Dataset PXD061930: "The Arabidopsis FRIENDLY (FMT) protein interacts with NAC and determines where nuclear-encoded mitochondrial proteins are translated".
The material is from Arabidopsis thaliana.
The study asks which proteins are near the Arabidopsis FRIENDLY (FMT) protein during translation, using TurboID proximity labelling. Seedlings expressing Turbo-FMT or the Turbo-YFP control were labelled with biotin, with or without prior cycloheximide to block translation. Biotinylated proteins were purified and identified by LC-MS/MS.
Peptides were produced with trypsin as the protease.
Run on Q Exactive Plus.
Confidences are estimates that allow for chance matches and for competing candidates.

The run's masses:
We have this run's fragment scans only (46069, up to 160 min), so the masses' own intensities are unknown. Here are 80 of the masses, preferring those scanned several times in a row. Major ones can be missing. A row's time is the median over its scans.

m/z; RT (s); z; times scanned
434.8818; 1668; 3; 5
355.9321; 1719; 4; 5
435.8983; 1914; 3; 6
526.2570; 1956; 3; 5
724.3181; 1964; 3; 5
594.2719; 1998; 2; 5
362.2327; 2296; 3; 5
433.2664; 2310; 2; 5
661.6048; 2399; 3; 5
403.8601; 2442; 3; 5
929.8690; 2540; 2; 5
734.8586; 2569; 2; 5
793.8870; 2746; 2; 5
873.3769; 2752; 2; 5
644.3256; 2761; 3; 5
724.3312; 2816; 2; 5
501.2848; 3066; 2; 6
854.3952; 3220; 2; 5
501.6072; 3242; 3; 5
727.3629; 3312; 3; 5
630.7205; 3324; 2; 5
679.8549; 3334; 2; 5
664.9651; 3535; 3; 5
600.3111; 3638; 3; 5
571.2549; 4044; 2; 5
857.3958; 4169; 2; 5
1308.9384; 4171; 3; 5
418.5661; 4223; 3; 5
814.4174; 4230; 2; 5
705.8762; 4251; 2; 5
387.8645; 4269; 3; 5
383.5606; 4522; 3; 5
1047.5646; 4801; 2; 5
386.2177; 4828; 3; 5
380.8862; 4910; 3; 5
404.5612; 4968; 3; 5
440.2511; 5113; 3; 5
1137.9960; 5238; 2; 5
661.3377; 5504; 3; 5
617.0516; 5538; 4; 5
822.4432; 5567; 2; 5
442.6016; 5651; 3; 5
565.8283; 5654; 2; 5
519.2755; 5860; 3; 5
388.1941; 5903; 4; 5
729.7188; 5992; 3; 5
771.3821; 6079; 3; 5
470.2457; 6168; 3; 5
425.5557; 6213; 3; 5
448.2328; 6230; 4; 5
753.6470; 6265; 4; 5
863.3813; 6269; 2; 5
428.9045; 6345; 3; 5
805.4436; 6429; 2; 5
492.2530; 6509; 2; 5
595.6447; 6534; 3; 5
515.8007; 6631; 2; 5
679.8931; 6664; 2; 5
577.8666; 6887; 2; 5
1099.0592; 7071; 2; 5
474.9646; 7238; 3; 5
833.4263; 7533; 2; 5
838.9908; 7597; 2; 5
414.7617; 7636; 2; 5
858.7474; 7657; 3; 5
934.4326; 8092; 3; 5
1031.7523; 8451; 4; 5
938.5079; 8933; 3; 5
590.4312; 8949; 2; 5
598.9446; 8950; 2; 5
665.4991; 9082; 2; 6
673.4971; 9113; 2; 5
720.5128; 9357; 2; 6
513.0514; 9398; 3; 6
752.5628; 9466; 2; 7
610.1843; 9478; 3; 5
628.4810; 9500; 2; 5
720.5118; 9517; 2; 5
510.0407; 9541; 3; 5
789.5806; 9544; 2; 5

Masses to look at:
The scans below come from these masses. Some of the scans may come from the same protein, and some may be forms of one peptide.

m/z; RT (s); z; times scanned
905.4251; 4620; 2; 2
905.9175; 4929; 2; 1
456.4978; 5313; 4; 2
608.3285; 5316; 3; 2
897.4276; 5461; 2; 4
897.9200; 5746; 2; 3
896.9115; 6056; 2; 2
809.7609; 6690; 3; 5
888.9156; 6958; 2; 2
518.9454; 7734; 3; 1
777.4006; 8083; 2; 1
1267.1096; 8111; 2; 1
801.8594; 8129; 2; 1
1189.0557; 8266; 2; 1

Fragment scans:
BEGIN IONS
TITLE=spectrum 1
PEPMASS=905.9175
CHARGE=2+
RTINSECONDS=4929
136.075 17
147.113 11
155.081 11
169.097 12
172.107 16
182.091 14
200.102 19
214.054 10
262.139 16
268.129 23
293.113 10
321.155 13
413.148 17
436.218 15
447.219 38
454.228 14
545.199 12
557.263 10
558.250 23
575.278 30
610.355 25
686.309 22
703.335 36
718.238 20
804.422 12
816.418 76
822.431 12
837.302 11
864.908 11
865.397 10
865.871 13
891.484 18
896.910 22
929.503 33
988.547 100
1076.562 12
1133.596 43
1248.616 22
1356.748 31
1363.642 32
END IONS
Peak identities: 147.113 -> y1 | 262.139 -> y2 | 447.219 -> y4 | 575.278 -> y5 | 703.335 -> y6 | 816.418 -> y7 | 929.503 -> y8 | 1076.562 -> y9 | 1133.596 -> y10 | 1248.616 -> y11 | 1363.642 -> y12 | 200.102 -> b2 | 557.263 -> y5-H2O | 558.250 -> y5-NH3 | 686.309 -> y6-NH3 | 182.091 -> b2-H2O | 545.199 -> b5-H2O | 718.238 -> b7-NH3 | 172.107 -> a2 | 896.910 -> parent-H2O 2+
Peptide: QATM[Oxidation]N[Deamidated]DGFILQQGQDK
Match confidence: firm
From: Acetyl-CoA carboxylase 1 (ACC1, Q38970)

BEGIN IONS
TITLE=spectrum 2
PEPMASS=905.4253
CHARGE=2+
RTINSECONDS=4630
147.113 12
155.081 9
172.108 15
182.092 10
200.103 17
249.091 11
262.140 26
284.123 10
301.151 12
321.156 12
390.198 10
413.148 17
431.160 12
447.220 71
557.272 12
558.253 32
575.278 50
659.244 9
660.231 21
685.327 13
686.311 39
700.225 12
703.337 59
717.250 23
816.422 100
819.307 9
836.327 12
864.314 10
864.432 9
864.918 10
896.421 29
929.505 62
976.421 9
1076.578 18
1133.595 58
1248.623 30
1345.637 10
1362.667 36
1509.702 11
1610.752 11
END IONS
Relative to scan 1, this peptide measures about 0.98 Da lighter. Recurring here: that scan's y4, y5, y6, y7, y8, y9, y10 and y11. Shifted by that mass: scan 1's y12 to 1362.667.
Peak identities: 147.113 -> y1 | 262.140 -> y2 | 390.198 -> y3 | 447.220 -> y4 | 575.278 -> y5 | 703.337 -> y6 | 816.422 -> y7 | 929.505 -> y8 | 1076.578 -> y9 | 1133.595 -> y10 | 1248.623 -> y11 | 1362.667 -> y12 | 1509.702 -> y13 | 1610.752 -> y14 | 200.103 -> b2 | 301.151 -> b3 | 557.272 -> y5-H2O | 558.253 -> y5-NH3 | 685.327 -> y6-H2O | 686.311 -> y6-NH3 | 182.092 -> b2-H2O | 284.123 -> b3-NH3 | 431.160 -> b4-NH3 | 659.244 -> b6-H2O | 660.231 -> b6-NH3 | 717.250 -> b7-NH3 | 864.314 -> b8-NH3 | 976.421 -> b9-H2O | 172.108 -> a2 | 896.421 -> parent-H2O 2+ | 249.091 -> TM[Oxidation] internal
Peptide: QATM[Oxidation]NDGFILQQGQDK
Match confidence: firm
From: Acetyl-CoA carboxylase 1 (ACC1, Q38970)

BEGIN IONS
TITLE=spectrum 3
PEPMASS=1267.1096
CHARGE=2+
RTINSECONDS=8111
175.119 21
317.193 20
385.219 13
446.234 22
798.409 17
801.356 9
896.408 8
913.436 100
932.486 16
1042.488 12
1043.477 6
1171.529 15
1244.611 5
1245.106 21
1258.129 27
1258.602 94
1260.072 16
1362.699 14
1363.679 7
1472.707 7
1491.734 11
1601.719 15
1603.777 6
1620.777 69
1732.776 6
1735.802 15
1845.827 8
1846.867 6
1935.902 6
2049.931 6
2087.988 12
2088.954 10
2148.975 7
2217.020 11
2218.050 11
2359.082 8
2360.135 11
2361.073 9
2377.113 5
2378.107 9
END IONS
Peak identities: 175.119 -> y1 | 317.193 -> y3 | 446.234 -> y4 | 932.486 -> y8 | 1362.699 -> y12 | 1491.734 -> y13 | 1620.777 -> y14 | 1735.802 -> y15 | 1935.902 -> y17 | 2049.931 -> y18 | 2148.975 -> y19 | 2377.113 -> y21 | 385.219 -> b3 | 798.409 -> b7 | 913.436 -> b8 | 1042.488 -> b9 | 1171.529 -> b10 | 1472.707 -> b13 | 1601.719 -> b14 | 801.356 -> b14 2+ | 1732.776 -> b15 | 1845.827 -> b16 | 2087.988 -> b18 | 2217.020 -> b19 | 2359.082 -> b21 | 1244.611 -> y11-NH3 | 1603.777 -> y14-NH3 | 1846.867 -> y16-H2O | 896.408 -> b8-NH3 | 1258.602 -> parent-NH3 2+ | 2378.107 -> y21 isotope
Peptide: RVEVNAEDEETTVEMILEEAAR
Match confidence: firm
From: Acetyl-CoA carboxylase 1 (ACC1, Q38970)

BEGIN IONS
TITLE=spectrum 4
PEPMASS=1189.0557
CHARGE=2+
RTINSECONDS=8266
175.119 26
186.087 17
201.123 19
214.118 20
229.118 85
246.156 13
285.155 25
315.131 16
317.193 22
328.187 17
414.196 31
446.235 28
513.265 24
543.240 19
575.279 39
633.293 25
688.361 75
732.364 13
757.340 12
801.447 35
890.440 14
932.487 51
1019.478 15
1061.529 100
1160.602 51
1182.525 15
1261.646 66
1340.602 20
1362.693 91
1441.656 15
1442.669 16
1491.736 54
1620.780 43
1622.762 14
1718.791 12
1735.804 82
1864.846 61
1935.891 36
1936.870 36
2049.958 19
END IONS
Against scan 3, the neutral mass is about 156.11 Da lighter. The peaks in common include scan 3's y3, y4, y8, y12, y13, y14, y15 and y17. Shifted by that mass: that scan's b3 to 229.118 (b2 here), b8 to 757.340 (b7 here).
Peak identities: 175.119 -> y1 | 246.156 -> y2 | 317.193 -> y3 | 446.235 -> y4 | 575.279 -> y5 | 688.361 -> y6 | 801.447 -> y7 | 932.487 -> y8 | 1061.529 -> y9 | 1160.602 -> y10 | 1261.646 -> y11 | 1362.693 -> y12 | 1491.736 -> y13 | 1620.780 -> y14 | 1735.804 -> y15 | 1864.846 -> y16 | 1935.891 -> y17 | 229.118 -> b2 | 328.187 -> b3 | 513.265 -> b5 | 757.340 -> b7 | 1718.791 -> y15-NH3 | 201.123 -> a2 | 186.087 -> NA internal | 214.118 -> VN internal | 285.155 -> VNA internal | 315.131 -> NAE internal | 414.196 -> EVNA internal
Peptide: VEVNAEDEETTVEMILEEAAR
Match confidence: firm
From: Acetyl-CoA carboxylase 1 (ACC1, Q38970)

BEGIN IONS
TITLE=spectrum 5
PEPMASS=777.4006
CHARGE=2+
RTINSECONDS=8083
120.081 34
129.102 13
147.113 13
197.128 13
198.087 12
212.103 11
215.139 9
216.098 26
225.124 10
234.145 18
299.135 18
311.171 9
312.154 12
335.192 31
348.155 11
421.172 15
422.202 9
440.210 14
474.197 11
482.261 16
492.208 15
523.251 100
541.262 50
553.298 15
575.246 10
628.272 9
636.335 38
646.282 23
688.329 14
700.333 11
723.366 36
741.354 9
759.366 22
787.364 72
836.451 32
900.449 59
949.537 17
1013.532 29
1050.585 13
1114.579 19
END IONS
Peak identities: 147.113 -> y1 | 234.145 -> y2 | 335.192 -> y3 | 482.261 -> y4 | 553.298 -> y5 | 700.333 -> y6 | 787.364 -> y7 | 900.449 -> y8 | 1013.532 -> y9 | 1114.579 -> y10 | 225.124 -> b2 | 312.154 -> b3 | 440.210 -> b4 | 541.262 -> b5 | 129.102 -> y1-H2O | 723.366 -> y7-CH4SO | 949.537 -> y9-CH4SO | 1050.585 -> y10-CH4SO | 422.202 -> b4-H2O | 523.251 -> b5-H2O | 636.335 -> b6-H2O | 836.451 -> b8-H2O | 197.128 -> a2 | 198.087 -> SQ-H2O internal | 215.139 -> TL internal | 216.098 -> SQ internal | 120.081 -> Imm-F
Peptide: [Gln->pyro-Glu]-QLSQTLISM[Oxidation]AFTSK
Match confidence: firm
From: Acetyl-CoA carboxylase 1 (ACC1, Q38970)

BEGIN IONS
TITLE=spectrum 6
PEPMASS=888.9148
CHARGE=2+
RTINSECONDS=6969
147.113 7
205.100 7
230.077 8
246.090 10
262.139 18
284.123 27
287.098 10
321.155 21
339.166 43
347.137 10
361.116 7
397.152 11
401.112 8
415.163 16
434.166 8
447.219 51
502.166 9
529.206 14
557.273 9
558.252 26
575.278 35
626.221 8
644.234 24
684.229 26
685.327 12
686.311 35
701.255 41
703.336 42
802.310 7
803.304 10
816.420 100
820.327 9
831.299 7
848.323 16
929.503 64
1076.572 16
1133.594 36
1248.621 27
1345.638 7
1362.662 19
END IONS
Compared with scan 2, this peptide measures about 33.02 Da lighter. Shared peaks include scan 2's y5, y6, y7, y8, y9, y10, y11 and y12.
Peak identities: 147.113 -> y1 | 262.139 -> y2 | 447.219 -> y4 | 575.278 -> y5 | 703.336 -> y6 | 816.420 -> y7 | 929.503 -> y8 | 1076.572 -> y9 | 1133.594 -> y10 | 1248.621 -> y11 | 1362.662 -> y12 | 284.123 -> b3 | 415.163 -> b4 | 529.206 -> b5 | 644.234 -> b6 | 701.255 -> b7 | 848.323 -> b8 | 558.252 -> y5-NH3 | 685.327 -> y6-H2O | 686.311 -> y6-NH3 | 1345.638 -> y12-NH3 | 397.152 -> b4-H2O | 626.221 -> b6-H2O | 684.229 -> b7-NH3 | 831.299 -> b8-NH3 | 820.327 -> a8 | 230.077 -> ND internal | 246.090 -> MN internal | 287.098 -> NDG internal | 347.137 -> TMN internal | 361.116 -> MND internal | 434.166 -> NDGF internal
Peptide: [Gln->pyro-Glu]-QATMNDGFILQQGQDK
Match confidence: firm
From: Acetyl-CoA carboxylase 1 (ACC1, Q38970)

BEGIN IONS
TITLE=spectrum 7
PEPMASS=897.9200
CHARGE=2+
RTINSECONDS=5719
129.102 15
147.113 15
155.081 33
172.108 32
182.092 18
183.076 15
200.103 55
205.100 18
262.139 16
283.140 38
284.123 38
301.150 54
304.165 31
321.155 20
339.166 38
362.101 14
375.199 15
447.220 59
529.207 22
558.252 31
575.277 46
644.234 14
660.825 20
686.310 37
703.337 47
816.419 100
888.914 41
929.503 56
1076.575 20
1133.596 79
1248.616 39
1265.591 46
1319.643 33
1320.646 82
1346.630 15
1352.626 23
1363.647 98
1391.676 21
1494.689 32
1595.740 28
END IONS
Compared with scan 1, this peptide measures about 16.00 Da lighter. Shared peaks include scan 1's y5, y6, y7, y8, y9, y10, y11 and y12.
Peak identities: 147.113 -> y1 | 262.139 -> y2 | 447.220 -> y4 | 575.277 -> y5 | 703.337 -> y6 | 816.419 -> y7 | 929.503 -> y8 | 1076.575 -> y9 | 1133.596 -> y10 | 1248.616 -> y11 | 1363.647 -> y12 | 1494.689 -> y13 | 1595.740 -> y14 | 200.103 -> b2 | 301.150 -> b3 | 129.102 -> y1-H2O | 558.252 -> y5-NH3 | 686.310 -> y6-NH3 | 1346.630 -> y12-NH3 | 182.092 -> b2-H2O | 183.076 -> b2-NH3 | 283.140 -> b3-H2O | 284.123 -> b3-NH3 | 529.207 -> b5-H2O | 644.234 -> b6-H2O | 172.108 -> a2 | 888.914 -> parent-H2O 2+ | 362.101 -> MN[Deamidated]D internal
Peptide: QATMN[Deamidated]DGFILQQGQDK
Match confidence: firm
From: Acetyl-CoA carboxylase 1 (ACC1, Q38970)

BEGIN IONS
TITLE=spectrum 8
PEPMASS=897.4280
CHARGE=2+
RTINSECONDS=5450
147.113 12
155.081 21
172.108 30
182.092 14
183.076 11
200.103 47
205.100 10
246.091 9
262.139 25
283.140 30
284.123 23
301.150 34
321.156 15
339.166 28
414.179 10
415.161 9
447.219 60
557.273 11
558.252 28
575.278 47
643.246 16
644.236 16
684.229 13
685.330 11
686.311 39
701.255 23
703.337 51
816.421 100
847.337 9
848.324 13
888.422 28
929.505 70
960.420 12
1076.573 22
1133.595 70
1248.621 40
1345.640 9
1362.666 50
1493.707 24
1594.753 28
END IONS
Relative to scan 7, this peptide measures about 0.98 Da lighter. The peaks in common include that scan's y4, y5, y6, y7, y8, y9, y10 and y11. Moved by the same mass: scan 7's y12 to 1362.666, y13 to 1493.707, y14 to 1594.753.
Peak identities: 147.113 -> y1 | 262.139 -> y2 | 447.219 -> y4 | 575.278 -> y5 | 703.337 -> y6 | 816.421 -> y7 | 929.505 -> y8 | 1076.573 -> y9 | 1133.595 -> y10 | 1248.621 -> y11 | 1362.666 -> y12 | 1493.707 -> y13 | 1594.753 -> y14 | 200.103 -> b2 | 301.150 -> b3 | 557.273 -> y5-H2O | 558.252 -> y5-NH3 | 685.330 -> y6-H2O | 686.311 -> y6-NH3 | 1345.640 -> y12-NH3 | 182.092 -> b2-H2O | 183.076 -> b2-NH3 | 283.140 -> b3-H2O | 284.123 -> b3-NH3 | 414.179 -> b4-H2O | 415.161 -> b4-NH3 | 643.246 -> b6-H2O | 644.236 -> b6-NH3 | 701.255 -> b7-NH3 | 847.337 -> b8-H2O | 848.324 -> b8-NH3 | 960.420 -> b9-H2O | 172.108 -> a2 | 888.422 -> parent-H2O 2+ | 246.091 -> MN internal
Peptide: QATMNDGFILQQGQDK
Match confidence: firm
From: Acetyl-CoA carboxylase 1 (ACC1, Q38970)

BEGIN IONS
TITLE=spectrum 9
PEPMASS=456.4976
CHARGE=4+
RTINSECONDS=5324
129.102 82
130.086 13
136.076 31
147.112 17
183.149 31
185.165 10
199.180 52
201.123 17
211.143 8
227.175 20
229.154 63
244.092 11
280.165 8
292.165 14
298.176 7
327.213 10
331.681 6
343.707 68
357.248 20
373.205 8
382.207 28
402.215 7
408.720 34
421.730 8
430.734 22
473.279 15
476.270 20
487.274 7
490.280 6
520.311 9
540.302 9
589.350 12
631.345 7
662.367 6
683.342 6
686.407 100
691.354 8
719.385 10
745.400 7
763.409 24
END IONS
Peak identities: 229.154 -> y2 | 357.248 -> y3 | 520.311 -> y4 | 662.367 -> b6 | 331.681 -> b6 2+ | 763.409 -> b7 | 382.207 -> b7 2+ | 430.734 -> b8 2+ | 487.274 -> b9 2+ | 211.143 -> y2-H2O | 631.345 -> y5-NH3 | 745.400 -> b7-H2O | 373.205 -> b7-H2O 2+ | 421.730 -> b8-H2O 2+ | 280.165 -> PIS-H2O internal | 298.176 -> PIS internal | 136.076 -> Imm-Y
Peptide: KGPLHETPISDQYKPL
Match confidence: good
From: Acetyl-CoA carboxylase 1 (ACC1, Q38970)

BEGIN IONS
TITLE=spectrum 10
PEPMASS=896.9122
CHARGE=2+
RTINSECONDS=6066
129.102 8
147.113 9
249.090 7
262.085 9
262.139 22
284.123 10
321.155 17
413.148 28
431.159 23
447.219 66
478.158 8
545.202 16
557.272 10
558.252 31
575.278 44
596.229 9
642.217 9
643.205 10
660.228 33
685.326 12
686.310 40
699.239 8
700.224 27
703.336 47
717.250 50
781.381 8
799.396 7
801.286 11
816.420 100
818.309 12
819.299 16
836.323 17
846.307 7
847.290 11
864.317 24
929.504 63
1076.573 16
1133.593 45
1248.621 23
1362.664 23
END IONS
Relative to scan 6, this peptide measures about 15.99 Da heavier. Shared peaks include scan 6's y5, y6, y7, y8, y9, y10, y11 and y12. Moved by the same mass: that scan's b4 to 431.159, b5 to 545.202, b6 to 660.228, b7 to 717.250, b8 to 864.317.
Peak identities: 147.113 -> y1 | 262.139 -> y2 | 447.219 -> y4 | 575.278 -> y5 | 703.336 -> y6 | 816.420 -> y7 | 929.504 -> y8 | 1076.573 -> y9 | 1133.593 -> y10 | 1248.621 -> y11 | 1362.664 -> y12 | 284.123 -> b3 | 431.159 -> b4 | 545.202 -> b5 | 660.228 -> b6 | 717.250 -> b7 | 864.317 -> b8 | 129.102 -> y1-H2O | 557.272 -> y5-H2O | 558.252 -> y5-NH3 | 685.326 -> y6-H2O | 686.310 -> y6-NH3 | 799.396 -> y7-NH3 | 413.148 -> b4-H2O | 596.229 -> b6-CH4SO | 642.217 -> b6-H2O | 643.205 -> b6-NH3 | 699.239 -> b7-H2O | 700.224 -> b7-NH3 | 846.307 -> b8-H2O | 847.290 -> b8-NH3 | 836.323 -> a8 | 249.090 -> TM[Oxidation] internal | 262.085 -> M[Oxidation]N internal | 478.158 -> TM[Oxidation]ND internal
Peptide: [Gln->pyro-Glu]-QATM[Oxidation]NDGFILQQGQDK
Match confidence: firm
From: Acetyl-CoA carboxylase 1 (ACC1, Q38970)

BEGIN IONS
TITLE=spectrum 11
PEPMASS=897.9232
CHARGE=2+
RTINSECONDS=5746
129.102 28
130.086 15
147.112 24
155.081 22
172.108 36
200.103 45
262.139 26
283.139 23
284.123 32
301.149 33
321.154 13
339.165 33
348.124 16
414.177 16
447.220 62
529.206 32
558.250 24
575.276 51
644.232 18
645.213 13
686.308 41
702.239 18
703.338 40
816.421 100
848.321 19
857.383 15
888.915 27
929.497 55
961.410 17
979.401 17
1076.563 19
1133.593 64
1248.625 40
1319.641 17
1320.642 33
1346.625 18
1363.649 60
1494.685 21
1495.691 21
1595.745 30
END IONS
Same precursor as scan 7 and at about the same time. Shared peaks include scan 7's y7, y8, y9, y10, y11, y12, y13 and y14.
Peak identities: 147.112 -> y1 | 262.139 -> y2 | 447.220 -> y4 | 575.276 -> y5 | 703.338 -> y6 | 816.421 -> y7 | 929.497 -> y8 | 1076.563 -> y9 | 1133.593 -> y10 | 1248.625 -> y11 | 1363.649 -> y12 | 1494.685 -> y13 | 1595.745 -> y14 | 200.103 -> b2 | 301.149 -> b3 | 129.102 -> y1-H2O | 130.086 -> y1-NH3 | 558.250 -> y5-NH3 | 686.308 -> y6-NH3 | 1346.625 -> y12-NH3 | 283.139 -> b3-H2O | 284.123 -> b3-NH3 | 414.177 -> b4-H2O | 529.206 -> b5-H2O | 644.232 -> b6-H2O | 645.213 -> b6-NH3 | 702.239 -> b7-NH3 | 848.321 -> b8-H2O | 961.410 -> b9-H2O | 172.108 -> a2 | 888.915 -> parent-H2O 2+ | 348.124 -> TMN[Deamidated] internal | 1495.691 -> y13 isotope
Peptide: QATMN[Deamidated]DGFILQQGQDK
Match confidence: firm
From: Acetyl-CoA carboxylase 1 (ACC1, Q38970)

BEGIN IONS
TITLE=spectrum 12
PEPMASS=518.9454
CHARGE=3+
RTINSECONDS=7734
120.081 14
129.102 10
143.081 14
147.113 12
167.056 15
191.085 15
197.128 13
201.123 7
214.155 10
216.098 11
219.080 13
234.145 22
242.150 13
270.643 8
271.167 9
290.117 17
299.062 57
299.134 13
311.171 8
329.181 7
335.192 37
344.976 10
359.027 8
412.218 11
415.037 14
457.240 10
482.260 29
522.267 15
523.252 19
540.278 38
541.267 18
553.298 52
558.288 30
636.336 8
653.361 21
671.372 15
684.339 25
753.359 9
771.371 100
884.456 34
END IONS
Compared with scan 5, this peptide measures about 1.03 Da heavier. Shared peaks include scan 5's y1, y2, y3, y4 and y5.
Peak identities: 147.113 -> y1 | 234.145 -> y2 | 335.192 -> y3 | 482.260 -> y4 | 553.298 -> y5 | 684.339 -> y6 | 771.371 -> y7 | 884.456 -> y8 | 242.150 -> b2 | 329.181 -> b3 | 457.240 -> b4 | 558.288 -> b5 | 671.372 -> b6 | 129.102 -> y1-H2O | 753.359 -> y7-H2O | 311.171 -> b3-H2O | 540.278 -> b5-H2O | 541.267 -> b5-NH3 | 653.361 -> b6-H2O | 214.155 -> a2 | 191.085 -> SM-CO internal | 201.123 -> LS internal | 216.098 -> SQ internal | 219.080 -> SM internal | 290.117 -> SMA internal | 120.081 -> Imm-F
Peptide: QLSQTLISMAFTSK
Match confidence: firm
From: Acetyl-CoA carboxylase 1 (ACC1, Q38970)

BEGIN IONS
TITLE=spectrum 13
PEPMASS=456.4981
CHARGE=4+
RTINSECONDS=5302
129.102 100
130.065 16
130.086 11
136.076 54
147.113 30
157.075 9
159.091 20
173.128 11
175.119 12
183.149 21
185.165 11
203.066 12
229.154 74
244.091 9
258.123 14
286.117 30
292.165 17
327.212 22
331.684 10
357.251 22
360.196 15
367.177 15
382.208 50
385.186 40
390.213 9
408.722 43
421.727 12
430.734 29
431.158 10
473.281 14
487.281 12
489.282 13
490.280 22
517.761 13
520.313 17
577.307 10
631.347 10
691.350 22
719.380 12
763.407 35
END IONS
Same precursor as scan 9 and at about the same time. Recurring here: that scan's b6 2+, b7, b7 2+, b8 2+, b9 2+, y2, y3 and y4.
Peak identities: 229.154 -> y2 | 357.251 -> y3 | 520.313 -> y4 | 331.684 -> b6 2+ | 763.407 -> b7 | 382.208 -> b7 2+ | 430.734 -> b8 2+ | 487.281 -> b9 2+ | 631.347 -> y5-NH3 | 421.727 -> b8-H2O 2+ | 136.076 -> Imm-Y
Peptide: KGPLHETPISDQYKPL
Match confidence: good
From: Acetyl-CoA carboxylase 1 (ACC1, Q38970)

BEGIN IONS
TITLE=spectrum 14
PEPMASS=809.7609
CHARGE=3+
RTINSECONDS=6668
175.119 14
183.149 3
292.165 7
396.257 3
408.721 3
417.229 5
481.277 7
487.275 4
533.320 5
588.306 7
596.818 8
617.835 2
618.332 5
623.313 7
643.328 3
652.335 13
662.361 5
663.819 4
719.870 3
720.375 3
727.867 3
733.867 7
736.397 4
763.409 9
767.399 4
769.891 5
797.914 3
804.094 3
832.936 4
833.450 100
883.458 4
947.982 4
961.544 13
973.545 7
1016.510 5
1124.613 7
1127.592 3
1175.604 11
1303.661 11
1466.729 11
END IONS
Against scan 13, the neutral mass is about 604.30 Da heavier. The peaks in common include scan 13's b7 and b9 2+. Shifted by that mass: scan 13's y2 to 833.450 (y7 here), y3 to 961.544 (y8 here), y4 to 1124.613 (y9 here).
Peak identities: 175.119 -> y1 | 623.313 -> y5 | 736.397 -> y6 | 833.450 -> y7 | 417.229 -> y7 2+ | 961.544 -> y8 | 481.277 -> y8 2+ | 1124.613 -> y9 | 727.867 -> y12 2+ | 832.936 -> y14 2+ | 883.458 -> y15 2+ | 947.982 -> y16 2+ | 1016.510 -> y17 2+ | 396.257 -> b4 | 533.320 -> b5 | 662.361 -> b6 | 763.409 -> b7 | 973.545 -> b9 | 487.275 -> b9 2+ | 1175.604 -> b11 | 588.306 -> b11 2+ | 1303.661 -> b12 | 652.335 -> b12 2+ | 1466.729 -> b13 | 733.867 -> b13 2+ | 797.914 -> b14 2+ | 617.835 -> y10-H2O 2+ | 643.328 -> b12-H2O 2+ | 292.165 -> YK internal
Peptide: KGPLHETPISDQYKPLGYLDR
Match confidence: firm
From: Acetyl-CoA carboxylase 1 (ACC1, Q38970)

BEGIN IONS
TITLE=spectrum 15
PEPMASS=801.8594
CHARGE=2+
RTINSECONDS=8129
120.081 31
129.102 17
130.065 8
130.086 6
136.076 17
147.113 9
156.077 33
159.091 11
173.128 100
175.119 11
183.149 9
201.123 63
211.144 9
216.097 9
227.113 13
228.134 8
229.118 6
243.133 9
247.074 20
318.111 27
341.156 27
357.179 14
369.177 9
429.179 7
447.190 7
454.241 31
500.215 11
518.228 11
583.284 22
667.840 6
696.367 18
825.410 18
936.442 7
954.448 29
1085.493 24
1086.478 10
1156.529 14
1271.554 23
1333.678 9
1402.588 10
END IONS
Peak identities: 156.077 -> y1 | 227.113 -> y2 | 341.156 -> y3 | 454.241 -> y4 | 583.284 -> y5 | 696.367 -> y6 | 825.410 -> y7 | 954.448 -> y8 | 1085.493 -> y9 | 1156.529 -> y10 | 1271.554 -> y11 | 1402.588 -> y12 | 201.123 -> b2 | 447.190 -> b4 | 518.228 -> b5 | 936.442 -> y8-H2O | 429.179 -> b4-H2O | 500.215 -> b5-H2O | 173.128 -> a2 | 228.134 -> LN internal | 243.133 -> EL internal | 247.074 -> MD internal | 318.111 -> MDA internal | 357.179 -> ELN internal
Peptide: SLMDAMEELELNAH
Match confidence: firm
From: Acetyl-CoA carboxylase 1 (ACC1, Q38970)

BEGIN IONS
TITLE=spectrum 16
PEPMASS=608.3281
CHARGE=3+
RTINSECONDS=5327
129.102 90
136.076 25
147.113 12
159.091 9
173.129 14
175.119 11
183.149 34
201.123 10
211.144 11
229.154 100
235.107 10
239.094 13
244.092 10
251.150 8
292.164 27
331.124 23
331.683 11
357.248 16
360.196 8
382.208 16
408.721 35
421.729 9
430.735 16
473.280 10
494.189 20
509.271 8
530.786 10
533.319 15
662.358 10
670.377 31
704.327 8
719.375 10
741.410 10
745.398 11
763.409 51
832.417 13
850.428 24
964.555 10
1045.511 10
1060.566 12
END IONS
Same neutral mass as scan 13, in a different charge state and at about the same time. Recurring here: that scan's b6 2+, b7, b7 2+, b8 2+, y2 and y3.
Peak identities: 229.154 -> y2 | 357.248 -> y3 | 850.428 -> y7 | 533.319 -> b5 | 662.358 -> b6 | 331.683 -> b6 2+ | 763.409 -> b7 | 382.208 -> b7 2+ | 430.735 -> b8 2+ | 1060.566 -> b10 | 530.786 -> b10 2+ | 211.144 -> y2-H2O | 832.417 -> y7-H2O | 745.398 -> b7-H2O | 421.729 -> b8-H2O 2+ | 173.129 -> IS-CO internal | 201.123 -> IS internal | 244.092 -> DQ internal | 251.150 -> LH internal | 292.164 -> YK internal | 331.124 -> SDQ internal | 494.189 -> SDQY internal | 704.327 -> PISDQY internal | 136.076 -> Imm-Y
Peptide: KGPLHETPISDQYKPL
Match confidence: firm
From: Acetyl-CoA carboxylase 1 (ACC1, Q38970)

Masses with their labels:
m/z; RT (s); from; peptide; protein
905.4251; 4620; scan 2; QATM[Oxidation]NDGFILQQGQDK; ACC1
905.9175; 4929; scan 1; QATM[Oxidation]N[Deamidated]DGFILQQGQDK; ACC1
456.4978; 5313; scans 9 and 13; KGPLHETPISDQYKPL; ACC1
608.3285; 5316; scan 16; KGPLHETPISDQYKPL; ACC1
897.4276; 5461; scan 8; QATMNDGFILQQGQDK; ACC1
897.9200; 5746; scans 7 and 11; QATMN[Deamidated]DGFILQQGQDK; ACC1
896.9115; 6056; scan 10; [Gln->pyro-Glu]-QATM[Oxidation]NDGFILQQGQDK; ACC1
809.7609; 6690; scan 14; KGPLHETPISDQYKPLGYLDR; ACC1
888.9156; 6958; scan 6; [Gln->pyro-Glu]-QATMNDGFILQQGQDK; ACC1
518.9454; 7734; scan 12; QLSQTLISMAFTSK; ACC1
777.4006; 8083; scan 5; [Gln->pyro-Glu]-QLSQTLISM[Oxidation]AFTSK; ACC1
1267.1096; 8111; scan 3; RVEVNAEDEETTVEMILEEAAR; ACC1
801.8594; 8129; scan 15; SLMDAMEELELNAH; ACC1
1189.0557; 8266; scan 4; VEVNAEDEETTVEMILEEAAR; ACC1

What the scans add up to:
- Scans 1, 2, 3, 4, 5, 6, 7, 8, 9, 10, 11, 12, 13, 14, 15 and 16: 7 peptides of Acetyl-CoA carboxylase 1 (ACC1, Q38970). These scans cover residues 1313-1342, 1347-1360, 1390-1411 and 1481-1501 of its 2254 residues.